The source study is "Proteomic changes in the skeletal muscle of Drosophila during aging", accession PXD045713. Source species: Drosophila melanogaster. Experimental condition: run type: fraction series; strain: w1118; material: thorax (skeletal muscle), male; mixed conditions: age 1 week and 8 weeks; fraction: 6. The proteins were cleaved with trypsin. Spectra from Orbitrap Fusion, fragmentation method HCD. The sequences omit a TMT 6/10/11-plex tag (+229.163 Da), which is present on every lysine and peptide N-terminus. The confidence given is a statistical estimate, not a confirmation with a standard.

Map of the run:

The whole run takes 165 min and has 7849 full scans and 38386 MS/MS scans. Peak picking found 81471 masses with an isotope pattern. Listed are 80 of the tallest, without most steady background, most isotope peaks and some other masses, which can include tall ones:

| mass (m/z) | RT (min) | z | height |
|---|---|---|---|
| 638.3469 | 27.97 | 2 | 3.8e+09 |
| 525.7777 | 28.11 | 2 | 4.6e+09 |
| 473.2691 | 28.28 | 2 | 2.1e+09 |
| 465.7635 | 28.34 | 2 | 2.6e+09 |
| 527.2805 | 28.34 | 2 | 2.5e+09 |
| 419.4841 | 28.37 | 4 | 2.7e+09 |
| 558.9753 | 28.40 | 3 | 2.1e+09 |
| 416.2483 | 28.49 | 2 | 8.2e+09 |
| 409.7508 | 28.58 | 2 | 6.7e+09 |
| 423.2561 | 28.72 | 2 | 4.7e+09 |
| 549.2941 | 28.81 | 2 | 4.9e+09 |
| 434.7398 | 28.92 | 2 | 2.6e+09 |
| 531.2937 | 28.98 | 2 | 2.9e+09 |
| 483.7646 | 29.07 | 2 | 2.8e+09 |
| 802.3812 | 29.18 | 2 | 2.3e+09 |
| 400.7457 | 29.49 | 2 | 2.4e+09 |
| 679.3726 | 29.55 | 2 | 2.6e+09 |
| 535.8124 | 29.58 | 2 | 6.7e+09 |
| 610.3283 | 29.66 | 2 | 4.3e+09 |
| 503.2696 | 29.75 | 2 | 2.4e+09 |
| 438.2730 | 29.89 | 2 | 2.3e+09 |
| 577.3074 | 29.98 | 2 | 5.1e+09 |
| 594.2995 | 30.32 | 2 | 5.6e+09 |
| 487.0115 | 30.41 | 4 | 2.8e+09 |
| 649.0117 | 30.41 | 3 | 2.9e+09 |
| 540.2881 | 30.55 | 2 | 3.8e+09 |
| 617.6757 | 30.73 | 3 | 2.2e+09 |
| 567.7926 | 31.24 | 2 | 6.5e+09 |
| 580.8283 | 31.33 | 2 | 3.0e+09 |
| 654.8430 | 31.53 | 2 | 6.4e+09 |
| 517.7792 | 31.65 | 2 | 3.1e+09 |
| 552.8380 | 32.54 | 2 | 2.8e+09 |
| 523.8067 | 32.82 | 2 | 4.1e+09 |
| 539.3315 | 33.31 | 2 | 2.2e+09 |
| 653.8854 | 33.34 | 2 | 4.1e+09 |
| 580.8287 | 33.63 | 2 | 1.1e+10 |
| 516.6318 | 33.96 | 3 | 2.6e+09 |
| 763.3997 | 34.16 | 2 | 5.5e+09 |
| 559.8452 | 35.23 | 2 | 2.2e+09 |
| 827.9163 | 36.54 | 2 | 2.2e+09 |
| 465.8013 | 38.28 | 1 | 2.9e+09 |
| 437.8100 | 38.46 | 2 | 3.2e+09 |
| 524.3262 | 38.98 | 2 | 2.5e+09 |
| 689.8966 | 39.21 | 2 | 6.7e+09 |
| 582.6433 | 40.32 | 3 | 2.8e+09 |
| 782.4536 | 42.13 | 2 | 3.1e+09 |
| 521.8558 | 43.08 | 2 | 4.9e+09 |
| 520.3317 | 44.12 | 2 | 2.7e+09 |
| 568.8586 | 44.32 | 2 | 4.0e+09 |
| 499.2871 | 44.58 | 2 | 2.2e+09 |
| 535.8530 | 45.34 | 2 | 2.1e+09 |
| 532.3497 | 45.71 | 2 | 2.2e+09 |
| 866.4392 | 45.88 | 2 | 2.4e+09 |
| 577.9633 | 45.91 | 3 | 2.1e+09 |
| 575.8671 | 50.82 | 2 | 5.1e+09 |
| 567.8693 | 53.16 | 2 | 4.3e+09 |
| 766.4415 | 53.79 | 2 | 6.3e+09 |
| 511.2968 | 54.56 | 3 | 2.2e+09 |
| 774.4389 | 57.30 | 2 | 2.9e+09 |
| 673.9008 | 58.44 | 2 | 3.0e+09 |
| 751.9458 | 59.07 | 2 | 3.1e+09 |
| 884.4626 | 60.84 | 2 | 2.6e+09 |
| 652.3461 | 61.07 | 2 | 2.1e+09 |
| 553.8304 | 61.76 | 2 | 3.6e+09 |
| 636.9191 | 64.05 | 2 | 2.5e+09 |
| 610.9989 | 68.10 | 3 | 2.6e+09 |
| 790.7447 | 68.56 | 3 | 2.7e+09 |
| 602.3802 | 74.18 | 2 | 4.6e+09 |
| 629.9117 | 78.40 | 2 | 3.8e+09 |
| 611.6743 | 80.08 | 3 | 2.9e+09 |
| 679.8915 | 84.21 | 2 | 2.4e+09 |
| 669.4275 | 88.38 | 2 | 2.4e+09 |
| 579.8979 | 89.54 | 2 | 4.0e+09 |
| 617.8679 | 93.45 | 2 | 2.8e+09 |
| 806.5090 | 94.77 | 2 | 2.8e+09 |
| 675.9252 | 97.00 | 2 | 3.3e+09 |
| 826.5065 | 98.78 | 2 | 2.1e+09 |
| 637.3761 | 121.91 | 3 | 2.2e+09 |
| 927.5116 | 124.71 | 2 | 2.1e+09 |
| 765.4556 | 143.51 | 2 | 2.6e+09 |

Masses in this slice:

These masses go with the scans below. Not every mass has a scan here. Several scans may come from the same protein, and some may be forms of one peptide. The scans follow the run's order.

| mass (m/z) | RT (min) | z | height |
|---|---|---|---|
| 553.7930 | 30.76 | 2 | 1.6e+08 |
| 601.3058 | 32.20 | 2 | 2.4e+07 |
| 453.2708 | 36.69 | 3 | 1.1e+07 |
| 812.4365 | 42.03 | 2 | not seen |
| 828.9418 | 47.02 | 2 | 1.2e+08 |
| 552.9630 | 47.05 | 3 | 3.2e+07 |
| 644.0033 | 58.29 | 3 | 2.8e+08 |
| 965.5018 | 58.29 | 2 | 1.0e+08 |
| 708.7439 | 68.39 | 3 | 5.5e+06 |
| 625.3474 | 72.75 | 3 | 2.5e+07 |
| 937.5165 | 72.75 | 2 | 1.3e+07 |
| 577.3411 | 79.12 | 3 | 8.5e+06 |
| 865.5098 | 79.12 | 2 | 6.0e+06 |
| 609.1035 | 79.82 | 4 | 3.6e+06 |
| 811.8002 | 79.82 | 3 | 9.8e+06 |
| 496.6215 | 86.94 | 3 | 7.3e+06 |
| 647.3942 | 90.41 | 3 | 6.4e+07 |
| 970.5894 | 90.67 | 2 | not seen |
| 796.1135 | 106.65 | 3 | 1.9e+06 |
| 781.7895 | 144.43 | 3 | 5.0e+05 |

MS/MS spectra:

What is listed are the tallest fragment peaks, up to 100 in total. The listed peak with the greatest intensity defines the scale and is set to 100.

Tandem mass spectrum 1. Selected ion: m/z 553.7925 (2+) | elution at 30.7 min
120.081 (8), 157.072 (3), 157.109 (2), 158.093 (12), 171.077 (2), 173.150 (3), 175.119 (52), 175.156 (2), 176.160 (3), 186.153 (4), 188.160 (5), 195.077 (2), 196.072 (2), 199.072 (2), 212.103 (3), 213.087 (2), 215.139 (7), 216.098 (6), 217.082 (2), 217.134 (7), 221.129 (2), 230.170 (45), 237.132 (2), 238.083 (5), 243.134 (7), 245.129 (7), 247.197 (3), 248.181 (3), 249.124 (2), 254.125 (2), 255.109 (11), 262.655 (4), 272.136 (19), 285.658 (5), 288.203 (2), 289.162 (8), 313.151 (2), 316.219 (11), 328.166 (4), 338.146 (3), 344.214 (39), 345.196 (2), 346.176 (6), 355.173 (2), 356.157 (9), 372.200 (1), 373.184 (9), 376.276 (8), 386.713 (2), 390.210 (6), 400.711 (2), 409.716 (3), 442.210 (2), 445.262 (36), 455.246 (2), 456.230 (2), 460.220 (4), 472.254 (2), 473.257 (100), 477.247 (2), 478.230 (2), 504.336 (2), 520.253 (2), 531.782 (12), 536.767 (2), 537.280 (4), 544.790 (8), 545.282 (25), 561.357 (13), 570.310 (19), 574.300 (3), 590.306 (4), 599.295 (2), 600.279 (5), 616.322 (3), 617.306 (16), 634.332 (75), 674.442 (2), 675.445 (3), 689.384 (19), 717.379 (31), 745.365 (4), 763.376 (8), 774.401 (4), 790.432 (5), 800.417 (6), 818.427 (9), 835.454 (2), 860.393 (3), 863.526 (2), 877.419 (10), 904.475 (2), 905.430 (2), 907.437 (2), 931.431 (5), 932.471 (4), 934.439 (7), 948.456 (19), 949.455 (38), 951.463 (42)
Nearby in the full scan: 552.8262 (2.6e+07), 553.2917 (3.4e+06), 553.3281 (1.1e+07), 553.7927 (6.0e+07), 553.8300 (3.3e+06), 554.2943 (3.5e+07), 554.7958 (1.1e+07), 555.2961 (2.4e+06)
Explained peaks: Imm-F at 120.081, y1-H2O at 157.109, y1-NH3 at 158.093, y1 at 175.119, internal TN at 216.098, internal PF-CO at 217.134, internal FT-CO at 221.129, intact tag at 230.170, internal PF at 245.129, internal FT at 249.124, y2-NH3 at 272.136, y2 at 289.162, a1 at 316.219, internal PFT-H2O at 328.166, b1 at 344.214, internal PFT at 346.176, y3-H2O at 372.200, y3-NH3 at 373.184, y3 at 390.210, a2 at 445.262, b2-H2O at 455.246, b2-NH3 at 456.230, internal PFTN at 460.220, b2 at 473.257, y4-NH3 at 520.253, y4 at 537.280, precursor-H2O 2+ at 544.790, precursor-NH3 2+ at 545.282, b3 at 570.310, y5-H2O at 616.322, y5-NH3 at 617.306, y5 at 634.332, a4 at 689.384, b4 at 717.379, y6-H2O at 745.365, y6 at 763.376, a5 at 790.432, b5-H2O at 800.417, b5 at 818.427, a6 at 904.475, b6 at 932.471
Proposed sequence: NEPFTNR
How sure: very strong, 99%

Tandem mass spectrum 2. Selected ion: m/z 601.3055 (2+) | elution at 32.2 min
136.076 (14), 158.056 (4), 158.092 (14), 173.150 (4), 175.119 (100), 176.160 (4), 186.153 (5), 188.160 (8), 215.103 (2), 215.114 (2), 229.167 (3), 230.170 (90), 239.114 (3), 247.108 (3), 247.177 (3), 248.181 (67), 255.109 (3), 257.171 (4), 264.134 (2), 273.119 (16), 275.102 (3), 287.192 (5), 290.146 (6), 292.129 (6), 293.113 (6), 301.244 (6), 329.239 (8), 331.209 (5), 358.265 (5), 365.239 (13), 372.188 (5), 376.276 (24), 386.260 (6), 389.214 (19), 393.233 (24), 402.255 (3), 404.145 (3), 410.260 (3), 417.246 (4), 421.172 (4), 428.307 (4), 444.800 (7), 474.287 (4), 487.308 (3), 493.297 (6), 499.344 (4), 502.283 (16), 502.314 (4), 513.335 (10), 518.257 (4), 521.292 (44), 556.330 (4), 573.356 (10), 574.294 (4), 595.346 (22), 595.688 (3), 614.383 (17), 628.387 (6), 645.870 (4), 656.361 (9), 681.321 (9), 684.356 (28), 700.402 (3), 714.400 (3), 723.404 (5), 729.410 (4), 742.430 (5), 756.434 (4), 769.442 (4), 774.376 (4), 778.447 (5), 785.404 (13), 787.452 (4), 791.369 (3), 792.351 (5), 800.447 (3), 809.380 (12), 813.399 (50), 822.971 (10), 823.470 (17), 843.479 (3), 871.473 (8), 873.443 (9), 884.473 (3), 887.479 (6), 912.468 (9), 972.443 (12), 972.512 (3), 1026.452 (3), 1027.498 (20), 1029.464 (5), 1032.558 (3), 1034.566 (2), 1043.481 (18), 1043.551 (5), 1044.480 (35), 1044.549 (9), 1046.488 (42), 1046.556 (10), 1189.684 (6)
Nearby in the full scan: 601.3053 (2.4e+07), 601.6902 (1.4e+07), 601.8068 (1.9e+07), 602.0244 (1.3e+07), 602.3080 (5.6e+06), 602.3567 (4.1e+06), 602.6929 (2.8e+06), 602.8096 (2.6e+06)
Explained peaks: Imm-Y at 136.076, y1-NH3 at 158.092, y1 at 175.119, intact tag at 230.170, y2-NH3 at 273.119, y2 at 290.146, a1 at 365.239, y3-NH3 at 372.188, y3 at 389.214, b1 at 393.233, internal QYE at 421.172, a2 at 493.297, y4 at 518.257, b2 at 521.292, a3 at 656.361, y5 at 681.321, b3 at 684.356, a4 at 785.404, y6-H2O at 791.369, y6-NH3 at 792.351, y6 at 809.380, b4 at 813.399, a5 at 884.473, b5 at 912.468, b6 at 1027.498
Proposed sequence: YQYEVDR
How sure: very strong, 99%
Apparently also in the isolation window: VVAENEVGR, 2+, precursor 601.34. Ions: y3 at 331.209, b2 at 428.307, b3 at 499.344, y5 at 574.294, b4 at 628.387, b5 at 742.430, y7 at 774.376, b6 at 871.473, y8 at 873.443

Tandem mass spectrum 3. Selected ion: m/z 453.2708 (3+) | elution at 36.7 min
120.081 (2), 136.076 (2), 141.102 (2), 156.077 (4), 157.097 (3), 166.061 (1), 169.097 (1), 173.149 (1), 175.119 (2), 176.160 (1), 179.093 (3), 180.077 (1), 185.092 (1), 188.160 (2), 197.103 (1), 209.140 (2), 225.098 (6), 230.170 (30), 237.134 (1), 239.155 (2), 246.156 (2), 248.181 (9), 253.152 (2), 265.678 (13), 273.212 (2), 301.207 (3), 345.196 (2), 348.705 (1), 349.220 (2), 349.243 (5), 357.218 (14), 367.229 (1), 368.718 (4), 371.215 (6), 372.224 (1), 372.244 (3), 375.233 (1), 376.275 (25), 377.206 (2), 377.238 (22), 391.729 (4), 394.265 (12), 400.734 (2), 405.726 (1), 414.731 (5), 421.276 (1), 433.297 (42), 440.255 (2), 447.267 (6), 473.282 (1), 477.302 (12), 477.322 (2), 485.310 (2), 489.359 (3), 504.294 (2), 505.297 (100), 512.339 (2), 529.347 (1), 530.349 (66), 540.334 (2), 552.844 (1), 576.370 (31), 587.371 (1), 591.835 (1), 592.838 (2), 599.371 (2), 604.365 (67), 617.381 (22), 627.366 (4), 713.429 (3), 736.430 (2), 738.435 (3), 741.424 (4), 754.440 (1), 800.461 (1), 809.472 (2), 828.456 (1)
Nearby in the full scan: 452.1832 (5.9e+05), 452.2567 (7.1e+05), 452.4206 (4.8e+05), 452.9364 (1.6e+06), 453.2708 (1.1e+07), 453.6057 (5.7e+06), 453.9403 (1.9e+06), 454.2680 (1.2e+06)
Explained peaks: Imm-F at 120.081, internal SP-CO at 157.097, internal SP at 185.092, internal HS-CO at 197.103, internal VH-CO at 209.140, internal HS at 225.098, intact tag at 230.170, internal VH at 237.134, y3 2+ at 265.678, a1 at 349.243, y5-H2O 2+ at 368.718, b4 2+ at 371.215, y1 at 376.275, b1 at 377.238, b5-H2O 2+ at 405.726, b5 2+ at 414.731, y2 at 433.297, precursor-H2O 3+ at 447.267, a2 at 477.302, b2 at 505.297, y3-H2O at 512.339, y3 at 530.349, a3 at 576.370, y4-H2O at 599.371, b3 at 604.365, y4 at 617.381, a4 at 713.429, y5-H2O at 736.430, b4 at 741.424, y5 at 754.440, a5 at 800.461, b5 at 828.456
Proposed sequence: FQVHSPGK
How sure: very strong, 99%

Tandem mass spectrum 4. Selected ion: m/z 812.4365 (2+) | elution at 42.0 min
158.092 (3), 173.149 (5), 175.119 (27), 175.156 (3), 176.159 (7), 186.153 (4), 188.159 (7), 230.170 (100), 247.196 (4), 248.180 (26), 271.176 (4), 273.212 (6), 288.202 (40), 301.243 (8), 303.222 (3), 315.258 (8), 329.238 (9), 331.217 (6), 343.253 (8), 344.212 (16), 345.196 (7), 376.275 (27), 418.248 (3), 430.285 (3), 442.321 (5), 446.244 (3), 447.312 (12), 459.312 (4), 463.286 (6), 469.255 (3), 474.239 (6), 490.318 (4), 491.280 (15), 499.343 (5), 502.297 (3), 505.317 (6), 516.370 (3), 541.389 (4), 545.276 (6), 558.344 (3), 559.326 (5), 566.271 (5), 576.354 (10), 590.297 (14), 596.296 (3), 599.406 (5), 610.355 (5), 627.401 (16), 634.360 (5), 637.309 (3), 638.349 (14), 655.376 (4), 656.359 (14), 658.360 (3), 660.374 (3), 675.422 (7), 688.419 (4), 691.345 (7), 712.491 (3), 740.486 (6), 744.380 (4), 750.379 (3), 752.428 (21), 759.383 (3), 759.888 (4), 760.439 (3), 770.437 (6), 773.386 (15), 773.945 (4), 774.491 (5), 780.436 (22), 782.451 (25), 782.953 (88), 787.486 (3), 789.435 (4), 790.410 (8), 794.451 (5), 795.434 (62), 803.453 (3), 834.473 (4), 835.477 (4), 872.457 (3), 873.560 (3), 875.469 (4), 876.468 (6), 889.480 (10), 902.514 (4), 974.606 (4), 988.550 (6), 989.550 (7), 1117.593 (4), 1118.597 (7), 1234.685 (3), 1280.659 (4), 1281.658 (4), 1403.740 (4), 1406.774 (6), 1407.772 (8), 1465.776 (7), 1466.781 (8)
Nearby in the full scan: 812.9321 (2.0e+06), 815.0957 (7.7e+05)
Explained peaks: intact tag at 230.170, b1 at 345.196, y1 at 376.275, a2 at 446.244, y2-CH4SO at 459.312, b2 at 474.239, b3 at 545.276, b4 at 658.360, y4-CH4SO at 688.419, b5 at 773.386, precursor-CH4SO 2+ at 780.436, y5-CH4SO at 787.486, b6 at 872.457, y6-CH4SO at 902.514
Proposed sequence: DEAIDVTQM[Oxidation]K
How sure: strong, 90%

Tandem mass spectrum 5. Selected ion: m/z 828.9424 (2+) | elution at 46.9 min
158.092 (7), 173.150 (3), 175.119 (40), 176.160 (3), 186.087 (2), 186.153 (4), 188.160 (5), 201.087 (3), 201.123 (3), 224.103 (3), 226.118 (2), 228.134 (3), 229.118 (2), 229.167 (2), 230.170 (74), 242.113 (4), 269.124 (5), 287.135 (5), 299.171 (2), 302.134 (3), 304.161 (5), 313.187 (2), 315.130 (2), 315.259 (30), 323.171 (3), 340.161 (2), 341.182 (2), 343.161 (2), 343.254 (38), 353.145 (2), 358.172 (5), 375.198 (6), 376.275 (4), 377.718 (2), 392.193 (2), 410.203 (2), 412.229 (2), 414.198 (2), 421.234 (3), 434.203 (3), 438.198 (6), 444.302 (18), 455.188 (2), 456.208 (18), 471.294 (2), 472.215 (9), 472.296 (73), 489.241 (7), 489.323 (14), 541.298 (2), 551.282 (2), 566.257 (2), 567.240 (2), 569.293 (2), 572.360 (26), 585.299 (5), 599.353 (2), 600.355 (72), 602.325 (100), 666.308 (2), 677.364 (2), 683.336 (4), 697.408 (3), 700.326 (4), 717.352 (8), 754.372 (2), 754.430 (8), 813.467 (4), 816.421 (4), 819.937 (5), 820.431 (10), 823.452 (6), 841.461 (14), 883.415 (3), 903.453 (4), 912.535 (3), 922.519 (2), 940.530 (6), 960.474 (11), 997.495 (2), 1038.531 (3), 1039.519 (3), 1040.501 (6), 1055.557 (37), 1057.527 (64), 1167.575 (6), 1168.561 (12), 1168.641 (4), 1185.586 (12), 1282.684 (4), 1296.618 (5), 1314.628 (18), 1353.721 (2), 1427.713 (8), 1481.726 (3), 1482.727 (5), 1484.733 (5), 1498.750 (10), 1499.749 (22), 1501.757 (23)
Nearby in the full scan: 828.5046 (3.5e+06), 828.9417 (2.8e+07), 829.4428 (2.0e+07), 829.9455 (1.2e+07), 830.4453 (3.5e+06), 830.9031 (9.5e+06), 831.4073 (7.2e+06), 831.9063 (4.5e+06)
Explained peaks: y1-NH3 at 158.092, y1 at 175.119, internal NA at 186.087, internal AE at 201.087, internal DL-CO at 201.123, internal PGS-H2O at 224.103, internal QP at 226.118, internal LN at 228.134, internal DL at 229.118, intact tag at 230.170, internal PGS at 242.113, y2-NH3 at 287.135, internal LNA at 299.171, internal SVD at 302.134, y2 at 304.161, internal NAE at 315.130, a1 at 315.259, internal PGSV at 341.182, internal DLN at 343.161, b1 at 343.254, y3-NH3 at 358.172, y3 at 375.198, internal DLNA at 414.198, a2 at 444.302, internal PGSVD at 456.208, y4-NH3 at 472.215, b2 at 472.296, y4 at 489.241, internal PGSVDL at 569.293, a3 at 572.360, y5-NH3 at 585.299, b3 at 600.355, y5 at 602.325, b4 at 697.408, y6-NH3 at 700.326, y6 at 717.352, b5 at 754.430, a6 at 813.467, y7 at 816.421, precursor-H2O 2+ at 819.937, precursor-NH3 2+ at 820.431, b6-H2O at 823.452, b6 at 841.461, y8 at 903.453, a7 at 912.535, b7-H2O at 922.519, b7 at 940.530, y9 at 960.474, b8-NH3 at 1038.531, y10-H2O at 1039.519, y10-NH3 at 1040.501, b8 at 1055.557, y10 at 1057.527, y11-H2O at 1167.575, y11-NH3 at 1168.561, b9 at 1168.641, y11 at 1185.586, b10 at 1282.684, y12-H2O at 1296.618, y12 at 1314.628, b11 at 1353.721
Proposed sequence: LEQPGSVDLNAER
How sure: very strong, 99%

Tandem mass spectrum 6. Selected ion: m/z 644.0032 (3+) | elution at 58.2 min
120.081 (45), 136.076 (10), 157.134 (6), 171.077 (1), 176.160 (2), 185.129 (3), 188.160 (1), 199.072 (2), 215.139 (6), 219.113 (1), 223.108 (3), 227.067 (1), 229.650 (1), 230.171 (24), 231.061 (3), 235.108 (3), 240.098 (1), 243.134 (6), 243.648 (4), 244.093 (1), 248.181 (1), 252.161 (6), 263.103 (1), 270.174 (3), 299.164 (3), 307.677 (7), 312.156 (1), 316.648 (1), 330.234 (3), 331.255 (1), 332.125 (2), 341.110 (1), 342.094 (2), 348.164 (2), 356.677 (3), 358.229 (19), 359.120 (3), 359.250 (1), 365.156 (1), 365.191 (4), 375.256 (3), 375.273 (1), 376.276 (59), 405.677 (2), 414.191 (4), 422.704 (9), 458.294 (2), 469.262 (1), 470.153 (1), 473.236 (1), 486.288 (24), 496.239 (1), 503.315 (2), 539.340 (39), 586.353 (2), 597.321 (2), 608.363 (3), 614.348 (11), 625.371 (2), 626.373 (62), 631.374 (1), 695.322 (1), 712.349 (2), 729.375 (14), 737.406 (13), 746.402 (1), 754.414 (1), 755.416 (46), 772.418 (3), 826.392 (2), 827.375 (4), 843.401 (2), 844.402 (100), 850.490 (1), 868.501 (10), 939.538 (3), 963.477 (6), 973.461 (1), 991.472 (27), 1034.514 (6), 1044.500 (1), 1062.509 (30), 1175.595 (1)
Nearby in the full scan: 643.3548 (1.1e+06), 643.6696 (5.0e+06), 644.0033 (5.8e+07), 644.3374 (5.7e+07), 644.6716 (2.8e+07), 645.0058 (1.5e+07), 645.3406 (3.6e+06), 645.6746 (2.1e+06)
Explained peaks: Imm-F at 120.081, Imm-Y at 136.076, internal AI-CO at 157.134, internal AI at 185.129, internal IE-CO at 215.139, internal FA at 219.113, intact tag at 230.171, internal DD at 231.061, internal DF-CO at 235.108, internal IE at 243.134, internal QD at 244.093, internal DF at 263.103, y2 2+ at 270.174, a1 at 330.234, b1 at 358.229, internal QDD at 359.120, y1-NH3 at 359.250, y1 at 376.276, a2 at 458.294, b2-NH3 at 469.262, b2 at 486.288, y2 at 539.340, a3 at 586.353, b3-NH3 at 597.321, y3-H2O at 608.363, b3 at 614.348, y3 at 626.373, b4-NH3 at 712.349, b4 at 729.375, y4-H2O at 737.406, y4 at 755.416, b5-H2O at 826.392, b5-NH3 at 827.375, b5 at 844.402, y5-H2O at 850.490, y5 at 868.501, y6 at 939.538, a6 at 963.477, b6-H2O at 973.461, b6 at 991.472, a7 at 1034.514, b7-H2O at 1044.500, b7 at 1062.509, b8 at 1175.595
Proposed sequence: QQQDDFAIESYK
How sure: very strong, 99%

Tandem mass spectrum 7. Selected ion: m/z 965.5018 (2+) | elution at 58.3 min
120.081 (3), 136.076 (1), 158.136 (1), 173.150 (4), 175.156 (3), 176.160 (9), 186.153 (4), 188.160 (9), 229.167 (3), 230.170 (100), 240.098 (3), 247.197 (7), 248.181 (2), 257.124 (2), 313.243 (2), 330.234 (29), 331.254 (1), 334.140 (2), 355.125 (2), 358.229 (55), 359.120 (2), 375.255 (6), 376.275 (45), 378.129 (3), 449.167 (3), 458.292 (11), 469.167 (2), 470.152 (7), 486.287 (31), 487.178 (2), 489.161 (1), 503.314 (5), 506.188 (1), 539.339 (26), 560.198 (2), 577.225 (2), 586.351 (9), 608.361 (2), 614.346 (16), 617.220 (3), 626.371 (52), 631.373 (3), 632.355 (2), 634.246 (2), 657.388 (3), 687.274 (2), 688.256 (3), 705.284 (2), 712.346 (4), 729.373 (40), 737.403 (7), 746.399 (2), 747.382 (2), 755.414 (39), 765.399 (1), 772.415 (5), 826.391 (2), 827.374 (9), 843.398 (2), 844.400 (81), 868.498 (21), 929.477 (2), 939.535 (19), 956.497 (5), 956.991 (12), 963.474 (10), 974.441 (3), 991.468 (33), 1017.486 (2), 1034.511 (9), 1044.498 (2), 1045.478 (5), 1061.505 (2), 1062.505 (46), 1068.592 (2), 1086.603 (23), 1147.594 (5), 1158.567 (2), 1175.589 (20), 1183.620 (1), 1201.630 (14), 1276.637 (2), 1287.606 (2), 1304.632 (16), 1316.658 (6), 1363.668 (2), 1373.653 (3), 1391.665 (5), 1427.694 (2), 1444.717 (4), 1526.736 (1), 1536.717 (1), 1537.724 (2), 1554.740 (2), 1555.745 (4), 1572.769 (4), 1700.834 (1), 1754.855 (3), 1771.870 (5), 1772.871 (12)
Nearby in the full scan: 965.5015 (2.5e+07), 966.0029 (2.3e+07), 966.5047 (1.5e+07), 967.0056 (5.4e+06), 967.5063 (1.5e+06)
Same neutral mass as scan 6, at another charge and at about the same time. The peaks in common include that scan's b7, b8, y1, y2, y3, y4, y5 and y6.
Explained peaks: Imm-F at 120.081, Imm-Y at 136.076, intact tag at 230.170, internal QQ at 257.124, a1 at 330.234, internal DFA at 334.140, b1 at 358.229, internal QDD at 359.120, y1 at 376.275, internal DDF at 378.129, internal DDFA at 449.167, a2 at 458.292, b2 at 486.287, internal QQDD at 487.178, internal QDDF at 506.188, y2 at 539.339, a3 at 586.351, y3-H2O at 608.361, b3 at 614.346, y3 at 626.371, b4-NH3 at 712.346, b4 at 729.373, y4-H2O at 737.403, y4 at 755.414, b5-H2O at 826.391, b5-NH3 at 827.374, b5 at 844.400, y5 at 868.498, y6 at 939.535, precursor-H2O 2+ at 956.497, precursor-NH3 2+ at 956.991, a6 at 963.474, b6-NH3 at 974.441, b6 at 991.468, a7 at 1034.511, b7-H2O at 1044.498, b7-NH3 at 1045.478, b7 at 1062.505, y7-H2O at 1068.592, y7 at 1086.603, a8 at 1147.594, b8-NH3 at 1158.567, b8 at 1175.589, y8-H2O at 1183.620, y8 at 1201.630, a9 at 1276.637, b9-NH3 at 1287.606, b9 at 1304.632, y9 at 1316.658, a10 at 1363.668, b10-H2O at 1373.653, b10 at 1391.665, y10-NH3 at 1427.694, y10 at 1444.717, a11 at 1526.736, b11-H2O at 1536.717, b11-H2O M+1 at 1537.724, b11 at 1554.740, y11-NH3 at 1555.745, y11 at 1572.769
Proposed sequence: QQQDDFAIESYK
How sure: very strong, 99%

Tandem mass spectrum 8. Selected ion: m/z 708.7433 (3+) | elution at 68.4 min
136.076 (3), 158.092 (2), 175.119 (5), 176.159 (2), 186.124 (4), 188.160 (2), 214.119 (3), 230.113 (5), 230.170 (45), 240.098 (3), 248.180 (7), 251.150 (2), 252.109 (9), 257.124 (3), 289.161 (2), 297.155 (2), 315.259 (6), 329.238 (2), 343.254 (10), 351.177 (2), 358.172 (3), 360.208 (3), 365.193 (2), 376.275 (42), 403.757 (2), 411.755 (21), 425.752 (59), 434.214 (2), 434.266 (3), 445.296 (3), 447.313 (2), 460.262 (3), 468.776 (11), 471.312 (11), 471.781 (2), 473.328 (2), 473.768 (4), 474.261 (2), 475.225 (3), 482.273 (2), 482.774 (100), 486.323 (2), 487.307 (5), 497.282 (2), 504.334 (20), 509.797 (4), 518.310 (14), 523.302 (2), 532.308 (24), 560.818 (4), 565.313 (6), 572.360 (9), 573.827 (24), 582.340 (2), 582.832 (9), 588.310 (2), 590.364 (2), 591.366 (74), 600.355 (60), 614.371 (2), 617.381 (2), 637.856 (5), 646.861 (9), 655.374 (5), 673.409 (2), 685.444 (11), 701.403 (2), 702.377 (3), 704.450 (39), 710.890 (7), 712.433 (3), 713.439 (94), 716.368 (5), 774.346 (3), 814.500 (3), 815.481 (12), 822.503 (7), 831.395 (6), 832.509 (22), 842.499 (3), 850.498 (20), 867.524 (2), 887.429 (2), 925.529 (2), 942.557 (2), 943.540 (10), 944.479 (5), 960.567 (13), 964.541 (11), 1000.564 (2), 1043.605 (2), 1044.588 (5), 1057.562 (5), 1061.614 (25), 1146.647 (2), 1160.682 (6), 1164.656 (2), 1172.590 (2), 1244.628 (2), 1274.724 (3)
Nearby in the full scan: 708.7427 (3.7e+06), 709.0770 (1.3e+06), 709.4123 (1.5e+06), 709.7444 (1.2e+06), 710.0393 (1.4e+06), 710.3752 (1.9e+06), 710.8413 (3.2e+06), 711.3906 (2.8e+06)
Explained peaks: internal NV-CO at 186.124, internal NV at 214.119, internal TQ at 230.113, intact tag at 230.170, internal LH at 251.150, internal HN at 252.109, internal QQ at 257.124, a1 at 315.259, b1 at 343.254, internal HNV at 351.177, internal TQQ at 358.172, internal LHN at 365.193, y1 at 376.275, b5 2+ at 425.752, b2 at 471.312, y6-H2O 2+ at 471.781, b6-H2O 2+ at 473.768, b6-NH3 2+ at 474.261, b6 2+ at 482.774, y2-H2O at 486.323, y2-NH3 at 487.307, y2 at 504.334, b7-H2O 2+ at 523.302, b7 2+ at 532.308, a3 at 572.360, b8-H2O 2+ at 573.827, b3-H2O at 582.340, b8 2+ at 582.832, y3 at 591.366, b3 at 600.355, b9 2+ at 646.861, a4 at 685.444, b10-NH3 2+ at 702.377, y4 at 704.450, b10 2+ at 710.890, b4 at 713.439, y5-H2O at 814.500, y5-NH3 at 815.481, a5 at 822.503, y5 at 832.509, b5 at 850.498, y6-H2O at 942.557, y6-NH3 at 943.540, y6 at 960.567, b6 at 964.541, y7-H2O at 1043.605, y7-NH3 at 1044.588, y7 at 1061.614, b8-H2O at 1146.647, y8 at 1160.682, b8 at 1164.656, y9 at 1274.724
Proposed sequence: IQELHNVTQQLSQK
How sure: very strong, 99%

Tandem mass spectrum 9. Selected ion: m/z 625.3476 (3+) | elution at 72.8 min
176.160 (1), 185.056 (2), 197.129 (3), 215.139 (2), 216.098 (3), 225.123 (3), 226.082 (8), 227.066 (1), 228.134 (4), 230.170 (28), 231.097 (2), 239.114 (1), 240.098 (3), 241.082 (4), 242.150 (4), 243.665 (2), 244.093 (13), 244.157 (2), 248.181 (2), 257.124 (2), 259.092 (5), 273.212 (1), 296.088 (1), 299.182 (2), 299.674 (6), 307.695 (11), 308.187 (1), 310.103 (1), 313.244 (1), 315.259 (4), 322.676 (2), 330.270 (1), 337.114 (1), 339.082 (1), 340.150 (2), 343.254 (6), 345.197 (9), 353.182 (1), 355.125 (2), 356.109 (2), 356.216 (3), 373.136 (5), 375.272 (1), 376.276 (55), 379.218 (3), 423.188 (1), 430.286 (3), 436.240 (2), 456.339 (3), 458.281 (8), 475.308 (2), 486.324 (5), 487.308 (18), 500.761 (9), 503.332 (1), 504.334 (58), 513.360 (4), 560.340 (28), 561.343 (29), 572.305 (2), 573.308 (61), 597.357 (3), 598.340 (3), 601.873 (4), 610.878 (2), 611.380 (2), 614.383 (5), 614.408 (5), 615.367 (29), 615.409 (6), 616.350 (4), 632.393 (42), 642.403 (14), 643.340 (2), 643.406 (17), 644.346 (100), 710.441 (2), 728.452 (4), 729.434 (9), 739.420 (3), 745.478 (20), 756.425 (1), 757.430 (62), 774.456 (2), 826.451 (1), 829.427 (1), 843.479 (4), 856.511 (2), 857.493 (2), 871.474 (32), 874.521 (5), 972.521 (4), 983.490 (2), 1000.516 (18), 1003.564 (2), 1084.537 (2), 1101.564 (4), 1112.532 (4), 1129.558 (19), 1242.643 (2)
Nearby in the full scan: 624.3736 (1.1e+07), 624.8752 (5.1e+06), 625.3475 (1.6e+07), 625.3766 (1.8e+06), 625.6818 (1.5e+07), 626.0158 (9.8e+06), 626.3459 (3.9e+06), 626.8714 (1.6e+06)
Explained peaks: internal NE-CO at 216.098, internal NE-H2O at 226.082, internal LN at 228.134, intact tag at 230.170, internal EE-CO at 231.097, internal EE-H2O at 241.082, internal LQ at 242.150, internal NE at 244.093, y2-NH3 2+ at 244.157, internal QQ at 257.124, internal EE at 259.092, y3-NH3 2+ at 308.187, b1 at 345.197, internal NEE-H2O at 355.125, internal NEE at 373.136, y1 at 376.276, a2 at 430.286, b2 at 458.281, y2-H2O at 486.324, y2-NH3 at 487.308, y2 at 504.334, b3 at 573.308, y3-H2O at 614.383, y3-NH3 at 615.367, a4 at 616.350, y3 at 632.393, b4 at 644.346, y4-NH3 at 728.452, a5 at 729.434, b5-H2O at 739.420, y4 at 745.478, y11-H2O 2+ at 756.425, b5 at 757.430, a6 at 843.479, y5-H2O at 856.511, y5-NH3 at 857.493, b6 at 871.474, y5 at 874.521, a7 at 972.521, b7-NH3 at 983.490, b7 at 1000.516, y6 at 1003.564, a8 at 1101.564, b8-NH3 at 1112.532, b8 at 1129.558, b9 at 1242.643
Proposed sequence: DIDALNEELQQK
How sure: very strong, 99%

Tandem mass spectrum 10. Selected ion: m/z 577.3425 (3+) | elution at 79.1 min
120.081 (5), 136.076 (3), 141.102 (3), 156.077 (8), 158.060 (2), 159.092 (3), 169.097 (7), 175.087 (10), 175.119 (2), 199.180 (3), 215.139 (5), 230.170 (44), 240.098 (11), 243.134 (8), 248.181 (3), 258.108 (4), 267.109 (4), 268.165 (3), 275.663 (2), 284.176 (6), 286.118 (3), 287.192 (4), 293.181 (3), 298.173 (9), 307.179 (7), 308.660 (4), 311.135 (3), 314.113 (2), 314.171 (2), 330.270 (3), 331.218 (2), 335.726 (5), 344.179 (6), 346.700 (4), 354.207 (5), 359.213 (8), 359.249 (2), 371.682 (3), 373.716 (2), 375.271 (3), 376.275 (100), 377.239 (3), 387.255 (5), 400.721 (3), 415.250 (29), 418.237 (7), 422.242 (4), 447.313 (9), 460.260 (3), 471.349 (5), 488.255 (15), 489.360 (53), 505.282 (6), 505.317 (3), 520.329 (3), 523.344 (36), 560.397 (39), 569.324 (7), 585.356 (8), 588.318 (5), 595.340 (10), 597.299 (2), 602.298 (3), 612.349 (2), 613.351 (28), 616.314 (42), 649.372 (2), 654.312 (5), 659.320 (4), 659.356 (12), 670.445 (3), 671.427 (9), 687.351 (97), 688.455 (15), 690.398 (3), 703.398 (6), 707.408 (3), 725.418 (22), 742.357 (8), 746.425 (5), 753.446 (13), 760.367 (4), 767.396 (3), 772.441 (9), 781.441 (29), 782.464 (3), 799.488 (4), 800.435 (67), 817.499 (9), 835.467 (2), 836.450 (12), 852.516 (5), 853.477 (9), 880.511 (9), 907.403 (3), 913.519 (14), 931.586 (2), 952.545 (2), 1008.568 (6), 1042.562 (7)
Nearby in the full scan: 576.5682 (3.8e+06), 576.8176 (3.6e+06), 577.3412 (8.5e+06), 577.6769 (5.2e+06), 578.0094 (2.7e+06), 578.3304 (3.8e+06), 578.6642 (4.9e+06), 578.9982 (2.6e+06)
Explained peaks: internal LE-CO at 215.139, intact tag at 230.170, internal EQ-H2O at 240.098, internal LE at 243.134, internal EQ at 258.108, a1 at 331.218, b1 at 359.213, y1-NH3 at 359.249, y1 at 376.275, a2 at 460.260, y2-H2O at 471.349, b2 at 488.255, y2 at 489.360, y3 at 560.397, a3 at 588.318, b3 at 616.314, a4 at 659.356, y4-H2O at 670.445, y4-NH3 at 671.427, b4 at 687.351, y4 at 688.455, a5 at 772.441, y5-H2O at 799.488, b5 at 800.435, y5 at 817.499, b6 at 913.519, b7 at 1042.562
Proposed sequence: EEQALLEQAIK
How sure: very strong, 99%

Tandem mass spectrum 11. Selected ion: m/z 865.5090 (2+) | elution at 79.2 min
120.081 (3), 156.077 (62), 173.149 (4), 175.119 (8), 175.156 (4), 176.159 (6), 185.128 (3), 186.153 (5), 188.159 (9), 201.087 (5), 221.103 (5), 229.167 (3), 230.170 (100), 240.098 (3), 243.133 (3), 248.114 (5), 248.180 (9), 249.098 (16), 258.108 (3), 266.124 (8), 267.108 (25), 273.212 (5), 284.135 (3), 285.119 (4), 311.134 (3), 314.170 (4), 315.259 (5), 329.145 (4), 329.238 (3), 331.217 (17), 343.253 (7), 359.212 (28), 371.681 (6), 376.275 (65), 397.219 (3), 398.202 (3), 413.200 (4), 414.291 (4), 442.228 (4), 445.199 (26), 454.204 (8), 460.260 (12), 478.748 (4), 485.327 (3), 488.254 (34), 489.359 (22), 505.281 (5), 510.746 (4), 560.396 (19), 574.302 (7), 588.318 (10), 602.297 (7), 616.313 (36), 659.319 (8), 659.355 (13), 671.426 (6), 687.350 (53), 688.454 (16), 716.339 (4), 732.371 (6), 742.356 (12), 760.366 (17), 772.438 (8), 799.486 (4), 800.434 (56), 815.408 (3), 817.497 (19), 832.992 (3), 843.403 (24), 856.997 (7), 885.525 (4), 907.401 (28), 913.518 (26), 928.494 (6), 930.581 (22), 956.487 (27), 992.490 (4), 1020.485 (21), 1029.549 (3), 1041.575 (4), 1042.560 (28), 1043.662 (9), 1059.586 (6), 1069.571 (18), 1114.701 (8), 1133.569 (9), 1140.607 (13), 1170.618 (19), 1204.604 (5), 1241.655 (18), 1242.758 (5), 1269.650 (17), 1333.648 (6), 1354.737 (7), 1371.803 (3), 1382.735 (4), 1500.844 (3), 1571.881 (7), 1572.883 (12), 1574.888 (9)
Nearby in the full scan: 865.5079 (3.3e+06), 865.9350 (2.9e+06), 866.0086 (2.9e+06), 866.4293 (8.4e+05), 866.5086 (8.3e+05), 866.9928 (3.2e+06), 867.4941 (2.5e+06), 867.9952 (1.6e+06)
Same neutral mass as scan 10, at another charge and at about the same time. Recurring here: scan 10's b5, b6, b7, y1, y2, y3, y4 and y5.
Explained peaks: internal AL at 185.128, intact tag at 230.170, internal EQ-H2O at 240.098, internal LE at 243.133, internal EQ at 258.108, internal EQA-H2O at 311.134, internal EQA at 329.145, a1 at 331.217, b1 at 359.212, y1 at 376.275, internal EQAL at 442.228, a2 at 460.260, b2 at 488.254, y2 at 489.359, y3 at 560.396, a3 at 588.318, b3 at 616.313, a4 at 659.355, y4-NH3 at 671.426, b4 at 687.350, y4 at 688.454, a5 at 772.438, y5-H2O at 799.486, b5 at 800.434, y5 at 817.497, precursor-NH3 2+ at 856.997, a6 at 885.525, b6 at 913.518, y6 at 930.581, b7 at 1042.560, y7 at 1043.662, y8 at 1114.701, b8 at 1170.618, b9 at 1241.655, y9 at 1242.758, b10 at 1354.737, y10 at 1371.803
Proposed sequence: EEQALLEQAIK
How sure: very strong, 99%

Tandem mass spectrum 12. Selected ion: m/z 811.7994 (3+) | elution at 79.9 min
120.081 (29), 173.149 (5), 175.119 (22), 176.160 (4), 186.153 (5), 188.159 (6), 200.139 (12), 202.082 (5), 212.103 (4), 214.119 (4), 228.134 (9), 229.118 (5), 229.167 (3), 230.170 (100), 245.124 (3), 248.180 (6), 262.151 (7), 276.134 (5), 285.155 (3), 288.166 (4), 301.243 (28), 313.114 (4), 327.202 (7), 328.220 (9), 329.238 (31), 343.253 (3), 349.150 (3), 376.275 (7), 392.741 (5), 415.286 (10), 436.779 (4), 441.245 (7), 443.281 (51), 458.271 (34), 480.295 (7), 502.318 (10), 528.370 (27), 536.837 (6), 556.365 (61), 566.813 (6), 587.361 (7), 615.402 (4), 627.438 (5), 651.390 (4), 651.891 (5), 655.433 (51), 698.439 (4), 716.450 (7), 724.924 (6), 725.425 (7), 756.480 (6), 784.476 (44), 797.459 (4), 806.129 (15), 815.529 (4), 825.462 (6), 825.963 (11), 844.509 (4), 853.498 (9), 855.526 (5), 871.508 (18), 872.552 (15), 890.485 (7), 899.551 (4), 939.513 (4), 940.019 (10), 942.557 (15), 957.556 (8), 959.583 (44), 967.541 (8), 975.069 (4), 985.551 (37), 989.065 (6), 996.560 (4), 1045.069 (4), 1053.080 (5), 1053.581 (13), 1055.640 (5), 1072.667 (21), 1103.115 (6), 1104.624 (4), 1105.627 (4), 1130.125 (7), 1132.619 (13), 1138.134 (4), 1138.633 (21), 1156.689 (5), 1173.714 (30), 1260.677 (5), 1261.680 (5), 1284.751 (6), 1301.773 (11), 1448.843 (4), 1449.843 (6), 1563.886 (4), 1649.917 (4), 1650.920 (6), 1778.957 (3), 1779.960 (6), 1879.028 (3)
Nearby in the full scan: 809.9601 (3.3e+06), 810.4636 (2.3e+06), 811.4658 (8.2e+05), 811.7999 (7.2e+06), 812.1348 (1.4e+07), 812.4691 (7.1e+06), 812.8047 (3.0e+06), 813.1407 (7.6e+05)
Explained peaks: Imm-F at 120.081, y1 at 175.119, internal NI-CO at 200.139, internal SN at 202.082, internal NI at 228.134, internal VE at 229.118, intact tag at 230.170, y2-NH3 at 245.124, y2 at 262.151, internal FQ at 276.134, a1 at 301.243, internal NIV at 327.202, b1 at 329.238, internal SNF at 349.150, a2 at 415.286, y6 2+ at 436.779, y4-NH3 at 441.245, b2 at 443.281, y4 at 458.271, y7 2+ at 480.295, internal SGK at 502.318, a3 at 528.370, y8 2+ at 536.837, b3 at 556.365, y9 2+ at 587.361, internal ISGK at 615.402, a4 at 627.438, y10 2+ at 651.390, y10 2+ M+1 at 651.891, b4 at 655.433, y11 2+ at 724.924, y11 2+ M+1 at 725.425, a5 at 756.480, b5 at 784.476, precursor-NH3 3+ at 806.129, y5 at 815.529, y13 2+ at 825.462, y13 2+ M+1 at 825.963, b6-H2O at 853.498, y6-NH3 at 855.526, b6 at 871.508, y6 at 872.552, y15 2+ at 939.513, y7-NH3 at 942.557, a7 at 957.556, y7 at 959.583, b7-H2O at 967.541, b7 at 985.551, y17 2+ at 1053.080, y17 2+ M+1 at 1053.581, y8-NH3 at 1055.640, y8 at 1072.667, a8 at 1104.624, a8 M+1 at 1105.627, b8 at 1132.619, y9-NH3 at 1156.689, y9 at 1173.714, b9 at 1260.677, b9 M+1 at 1261.680, y10-NH3 at 1284.751, y10 at 1301.773, y11 at 1448.843, y11 M+1 at 1449.843, y13 at 1649.917, y13 M+1 at 1650.920, y14 at 1778.957, y14 M+1 at 1779.960
Proposed sequence: VNIVESNFQTISGKPVSR
How sure: very strong, 99%

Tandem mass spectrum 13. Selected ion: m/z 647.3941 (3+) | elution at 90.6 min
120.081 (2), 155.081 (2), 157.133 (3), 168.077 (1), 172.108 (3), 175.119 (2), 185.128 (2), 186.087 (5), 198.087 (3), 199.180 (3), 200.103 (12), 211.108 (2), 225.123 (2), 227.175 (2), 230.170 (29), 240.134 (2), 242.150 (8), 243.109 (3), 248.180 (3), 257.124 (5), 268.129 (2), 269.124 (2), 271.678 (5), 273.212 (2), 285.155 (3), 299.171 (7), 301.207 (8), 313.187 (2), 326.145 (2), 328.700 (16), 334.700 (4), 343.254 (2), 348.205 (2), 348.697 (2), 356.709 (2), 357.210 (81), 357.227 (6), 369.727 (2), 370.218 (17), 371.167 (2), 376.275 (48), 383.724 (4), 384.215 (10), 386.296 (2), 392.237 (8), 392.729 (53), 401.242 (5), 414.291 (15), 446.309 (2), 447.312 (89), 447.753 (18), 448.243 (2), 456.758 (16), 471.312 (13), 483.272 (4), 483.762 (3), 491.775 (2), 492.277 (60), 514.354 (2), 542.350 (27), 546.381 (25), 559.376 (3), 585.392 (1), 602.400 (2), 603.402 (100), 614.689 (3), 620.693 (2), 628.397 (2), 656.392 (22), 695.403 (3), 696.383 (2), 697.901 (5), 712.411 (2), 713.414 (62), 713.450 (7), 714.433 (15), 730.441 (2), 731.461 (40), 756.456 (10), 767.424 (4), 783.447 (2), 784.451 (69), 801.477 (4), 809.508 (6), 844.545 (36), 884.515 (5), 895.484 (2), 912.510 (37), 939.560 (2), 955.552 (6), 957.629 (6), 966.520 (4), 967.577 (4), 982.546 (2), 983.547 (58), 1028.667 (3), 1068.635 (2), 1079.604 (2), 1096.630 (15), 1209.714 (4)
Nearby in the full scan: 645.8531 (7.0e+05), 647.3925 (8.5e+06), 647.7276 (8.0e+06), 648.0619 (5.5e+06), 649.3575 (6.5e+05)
Explained peaks: internal AI-CO at 157.133, internal AQ-CO at 172.108, internal AI at 185.128, internal AN at 186.087, internal IL-CO at 199.180, internal AQ at 200.103, internal IL at 227.175, intact tag at 230.170, internal LQ at 242.150, internal GAN at 243.109, internal GAQ at 257.124, a1 at 273.212, internal QGV at 285.155, internal LQG at 299.171, b1 at 301.207, internal QAI at 313.187, internal NGAQ at 371.167, y1 at 376.275, a2 at 386.296, b2 at 414.291, y2 at 447.312, b3 at 471.312, a4 at 514.354, b4 at 542.350, y3 at 546.381, y4-H2O at 585.392, y4 at 603.402, a5 at 628.397, b5 at 656.392, b6-H2O at 695.403, b6-NH3 at 696.383, b6 at 713.414, y5-NH3 at 714.433, y5 at 731.461, a7 at 756.456, b7-NH3 at 767.424, b7 at 784.451, y6 at 844.545, a8 at 884.515, b8-NH3 at 895.484, b8 at 912.510, a9 at 955.552, y7 at 957.629, b9-NH3 at 966.520, b9 at 983.547, y8 at 1028.667, a10 at 1068.635, b10-NH3 at 1079.604, b10 at 1096.630, b11 at 1209.714
Proposed sequence: AIGANGAQAILQGVAK
How sure: very strong, 99%

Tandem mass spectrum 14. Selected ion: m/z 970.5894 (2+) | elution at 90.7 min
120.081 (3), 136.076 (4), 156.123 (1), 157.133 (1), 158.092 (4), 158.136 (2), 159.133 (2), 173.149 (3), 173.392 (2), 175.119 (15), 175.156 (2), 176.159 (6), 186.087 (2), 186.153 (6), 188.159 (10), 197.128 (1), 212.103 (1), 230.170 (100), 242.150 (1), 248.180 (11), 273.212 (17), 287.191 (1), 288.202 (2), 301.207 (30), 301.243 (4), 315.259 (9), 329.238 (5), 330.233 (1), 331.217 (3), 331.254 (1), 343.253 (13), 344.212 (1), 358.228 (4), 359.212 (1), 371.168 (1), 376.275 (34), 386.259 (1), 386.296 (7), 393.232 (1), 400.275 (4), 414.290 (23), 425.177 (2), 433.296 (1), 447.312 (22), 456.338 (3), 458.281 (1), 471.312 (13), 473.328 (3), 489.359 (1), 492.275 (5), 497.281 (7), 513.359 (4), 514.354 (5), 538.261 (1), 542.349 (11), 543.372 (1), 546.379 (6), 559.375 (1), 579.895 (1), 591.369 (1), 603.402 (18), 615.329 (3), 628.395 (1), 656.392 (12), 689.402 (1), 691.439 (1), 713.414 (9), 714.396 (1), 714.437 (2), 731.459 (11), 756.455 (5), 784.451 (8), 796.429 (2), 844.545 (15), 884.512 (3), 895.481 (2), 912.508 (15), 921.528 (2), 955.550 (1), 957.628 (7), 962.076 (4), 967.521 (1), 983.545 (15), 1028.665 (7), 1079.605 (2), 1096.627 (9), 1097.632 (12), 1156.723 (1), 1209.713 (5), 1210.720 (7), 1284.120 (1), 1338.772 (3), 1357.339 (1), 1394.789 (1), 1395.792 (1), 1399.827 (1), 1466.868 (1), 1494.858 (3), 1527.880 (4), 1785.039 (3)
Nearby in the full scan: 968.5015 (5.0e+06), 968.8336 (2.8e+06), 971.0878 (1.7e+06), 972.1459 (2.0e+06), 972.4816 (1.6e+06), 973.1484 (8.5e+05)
The same neutral mass as scan 13, at another charge and at about the same time. Recurring here: scan 13's y1, y2, y3, y4, y5, y6, y7 and y8.
Explained peaks: internal AN-CO at 158.092, internal AN at 186.087, intact tag at 230.170, internal LQ at 242.150, a1 at 273.212, b1 at 301.207, internal NGAQ at 371.168, y1 at 376.275, a2 at 386.296, b2 at 414.290, y2 at 447.312, b3 at 471.312, a4 at 514.354, b4 at 542.349, y3 at 546.379, y4 at 603.402, a5 at 628.395, b5 at 656.392, b6 at 713.414, y5-NH3 at 714.437, y5 at 731.459, a7 at 756.455, b7 at 784.451, y6 at 844.545, a8 at 884.512, b8-NH3 at 895.481, b8 at 912.508, a9 at 955.550, y7 at 957.628, precursor-NH3 2+ at 962.076, b9 at 983.545, y8 at 1028.665, b10-NH3 at 1079.605, b10 at 1096.627, b10 M+1 at 1097.632, y9 at 1156.723, b11 at 1209.713, b11 M+1 at 1210.720, b13 at 1394.789, b13 M+1 at 1395.792
Proposed sequence: AIGANGAQAILQGVAK
How sure: very strong, 99%

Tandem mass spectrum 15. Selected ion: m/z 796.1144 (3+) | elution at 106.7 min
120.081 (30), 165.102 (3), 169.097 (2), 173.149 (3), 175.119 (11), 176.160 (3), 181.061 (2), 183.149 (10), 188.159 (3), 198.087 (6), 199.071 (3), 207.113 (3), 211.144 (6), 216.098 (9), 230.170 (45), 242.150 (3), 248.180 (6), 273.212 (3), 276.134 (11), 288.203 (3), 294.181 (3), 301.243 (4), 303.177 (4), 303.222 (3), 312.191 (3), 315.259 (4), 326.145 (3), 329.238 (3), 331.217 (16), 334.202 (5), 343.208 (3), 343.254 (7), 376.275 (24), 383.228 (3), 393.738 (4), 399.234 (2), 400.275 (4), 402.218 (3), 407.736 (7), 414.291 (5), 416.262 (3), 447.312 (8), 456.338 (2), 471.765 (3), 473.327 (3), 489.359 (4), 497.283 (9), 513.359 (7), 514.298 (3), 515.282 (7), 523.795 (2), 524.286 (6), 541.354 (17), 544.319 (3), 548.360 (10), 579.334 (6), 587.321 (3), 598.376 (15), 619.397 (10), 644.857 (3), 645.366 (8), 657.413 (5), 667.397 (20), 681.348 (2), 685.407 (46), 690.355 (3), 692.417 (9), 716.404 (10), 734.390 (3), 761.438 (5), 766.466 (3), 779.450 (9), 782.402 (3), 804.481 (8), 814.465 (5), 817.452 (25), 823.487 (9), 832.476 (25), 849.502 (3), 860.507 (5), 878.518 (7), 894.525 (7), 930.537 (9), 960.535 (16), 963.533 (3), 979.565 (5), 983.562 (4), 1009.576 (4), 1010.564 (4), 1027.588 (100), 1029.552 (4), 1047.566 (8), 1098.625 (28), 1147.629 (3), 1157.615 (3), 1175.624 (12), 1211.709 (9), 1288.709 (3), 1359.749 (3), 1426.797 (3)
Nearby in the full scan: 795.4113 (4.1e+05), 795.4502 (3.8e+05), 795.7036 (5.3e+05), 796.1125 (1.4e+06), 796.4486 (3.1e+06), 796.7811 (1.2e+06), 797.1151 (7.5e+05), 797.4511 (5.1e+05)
Explained peaks: Imm-F at 120.081, internal AP at 169.097, y1 at 175.119, internal PI-CO at 183.149, internal QS-H2O at 198.087, internal PI at 211.144, internal QS at 216.098, intact tag at 230.170, internal QL at 242.150, internal FQ at 276.134, internal PLT-H2O at 294.181, y3 at 303.177, a1 at 303.222, internal PLT at 312.191, b1 at 331.217, internal APLT at 383.228, y4-NH3 at 399.234, a2 at 400.275, y4 at 416.262, a3 at 513.359, y10 2+ at 514.298, b3 at 541.354, y5 at 544.319, b4 at 598.376, y6 at 645.366, a5 at 657.413, b5-H2O at 667.397, b5 at 685.407, y7 at 716.404, a6 at 804.481, b6-H2O at 814.465, y8 at 817.452, b6 at 832.476, y9 at 930.537, b7 at 960.535, y10-H2O at 1009.576, y10-NH3 at 1010.564, y10 at 1027.588, b8-H2O at 1029.552, b8 at 1047.566, y11 at 1098.625, a9 at 1147.629, b9-H2O at 1157.615, b9 at 1175.624, y12 at 1211.709, b10 at 1288.709, b11 at 1359.749, y14 at 1426.797
Proposed sequence: TPIGSFQSQLAPLTATQLGAR
How sure: very strong, 99%

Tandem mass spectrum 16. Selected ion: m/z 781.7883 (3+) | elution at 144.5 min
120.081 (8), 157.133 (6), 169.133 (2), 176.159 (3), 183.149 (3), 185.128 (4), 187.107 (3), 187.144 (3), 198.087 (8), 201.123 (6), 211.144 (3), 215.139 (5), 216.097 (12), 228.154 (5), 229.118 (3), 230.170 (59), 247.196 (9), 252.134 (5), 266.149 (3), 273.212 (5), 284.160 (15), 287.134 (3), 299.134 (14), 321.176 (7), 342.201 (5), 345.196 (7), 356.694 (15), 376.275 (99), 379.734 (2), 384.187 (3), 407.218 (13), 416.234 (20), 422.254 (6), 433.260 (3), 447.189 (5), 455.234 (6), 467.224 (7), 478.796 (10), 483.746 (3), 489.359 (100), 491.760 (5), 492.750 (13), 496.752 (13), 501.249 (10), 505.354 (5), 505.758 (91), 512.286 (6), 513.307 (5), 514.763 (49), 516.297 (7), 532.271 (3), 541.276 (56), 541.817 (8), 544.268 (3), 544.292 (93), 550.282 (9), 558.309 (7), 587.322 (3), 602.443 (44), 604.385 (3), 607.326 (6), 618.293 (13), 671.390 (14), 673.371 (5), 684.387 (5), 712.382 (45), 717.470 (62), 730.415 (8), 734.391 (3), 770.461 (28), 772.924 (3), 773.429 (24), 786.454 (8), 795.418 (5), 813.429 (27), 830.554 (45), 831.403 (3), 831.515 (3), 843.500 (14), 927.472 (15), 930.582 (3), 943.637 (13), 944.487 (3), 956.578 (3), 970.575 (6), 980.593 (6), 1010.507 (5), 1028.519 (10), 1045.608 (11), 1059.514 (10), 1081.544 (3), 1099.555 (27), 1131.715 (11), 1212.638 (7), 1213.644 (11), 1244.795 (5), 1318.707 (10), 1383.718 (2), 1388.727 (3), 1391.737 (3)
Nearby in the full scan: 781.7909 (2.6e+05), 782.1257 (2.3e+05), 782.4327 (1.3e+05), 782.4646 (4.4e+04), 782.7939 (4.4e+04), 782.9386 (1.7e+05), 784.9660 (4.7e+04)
Explained peaks: internal AI-CO at 157.133, internal AI at 185.128, internal TL-CO at 187.144, internal TN-H2O at 198.087, internal IS at 201.123, internal TL at 215.139, internal TN at 216.097, internal LD at 229.118, intact tag at 230.170, internal ATN at 287.134, internal LLD at 342.201, b1 at 345.196, y1 at 376.275, internal PATN at 384.187, b2 at 416.234, y2 at 489.359, a3 at 516.297, b3 at 544.292, y3 at 602.443, a5 at 684.387, b5 at 712.382, y4 at 717.470, b6-H2O at 795.418, b6 at 813.429, y5 at 830.554, y14-NH3 2+ at 843.500, b7 at 927.472, y6 at 943.637, b8-H2O at 1010.507, b8 at 1028.519, b9-H2O at 1081.544, b9 at 1099.555, y8 at 1131.715, b10 at 1212.638, b10 M+1 at 1213.644, y9 at 1244.795
Proposed sequence: DAQPATNTAISTLLDILK
How sure: very strong, 99%

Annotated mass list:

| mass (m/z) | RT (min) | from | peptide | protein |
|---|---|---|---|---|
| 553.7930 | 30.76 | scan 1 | NEPFTNR | LanA |
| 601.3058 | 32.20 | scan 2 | YQYEVDR | Khc |
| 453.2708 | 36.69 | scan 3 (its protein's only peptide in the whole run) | FQVHSPGK | Mvk (rests on one peptide) |
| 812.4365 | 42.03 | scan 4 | DEAIDVTQM[Oxidation]K | CG11334 |
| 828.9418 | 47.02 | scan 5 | LEQPGSVDLNAER | LanA |
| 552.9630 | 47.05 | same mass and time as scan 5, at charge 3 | LEQPGSVDLNAER | LanA |
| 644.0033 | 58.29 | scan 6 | QQQDDFAIESYK | Acat1 |
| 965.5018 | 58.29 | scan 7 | QQQDDFAIESYK | Acat1 |
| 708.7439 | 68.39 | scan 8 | IQELHNVTQQLSQK | Usp8 |
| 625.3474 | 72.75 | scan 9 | DIDALNEELQQK | Khc |
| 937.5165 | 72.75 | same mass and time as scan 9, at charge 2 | DIDALNEELQQK | Khc |
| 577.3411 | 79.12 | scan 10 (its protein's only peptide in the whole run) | EEQALLEQAIK | LD23875p (Q9VP77) (rests on one peptide) |
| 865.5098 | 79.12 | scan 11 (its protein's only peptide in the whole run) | EEQALLEQAIK | LD23875p (Q9VP77) (rests on one peptide) |
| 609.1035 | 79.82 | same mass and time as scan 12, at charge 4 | VNIVESNFQTISGKPVSR | LanA |
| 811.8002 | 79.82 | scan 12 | VNIVESNFQTISGKPVSR | LanA |
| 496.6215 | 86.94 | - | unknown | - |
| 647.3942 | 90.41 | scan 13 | AIGANGAQAILQGVAK | CG11334 |
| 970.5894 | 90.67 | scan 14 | AIGANGAQAILQGVAK | CG11334 |
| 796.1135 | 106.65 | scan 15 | TPIGSFQSQLAPLTATQLGAR | Acat1 |
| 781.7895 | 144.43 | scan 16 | DAQPATNTAISTLLDILK | Usp8 |

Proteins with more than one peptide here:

- Scans 1, 5 and 12: 3 peptides of Laminin subunit alpha (LanA, Q00174). These scans cover residues 1698-1722 and 3453-3465 of its 3712 residues.
- Scans 2 and 9: 2 peptides of Kinesin heavy chain (Khc, P17210). These scans cover residues 531-542 and 917-923 of its 975 residues.
- Scans 4, 13 and 14: 2 peptides of Methylthioribose-1-phosphate isomerase (CG11334, Q9V9X4). These scans cover residues 112-121 and 141-156 of its 364 residues.
- Scans 6, 7 and 15: 2 peptides of Acetyl-CoA acetyltransferase 1, isoform A (Acat1, Q9W3N9). These scans cover residues 33-53 and 192-203 of its 410 residues.
- Scans 8 and 16: 2 peptides of Ubiquitin carboxyl-terminal hydrolase (Usp8, Q8MQX4). These scans cover residues 231-248 and 424-437 of its 896 residues.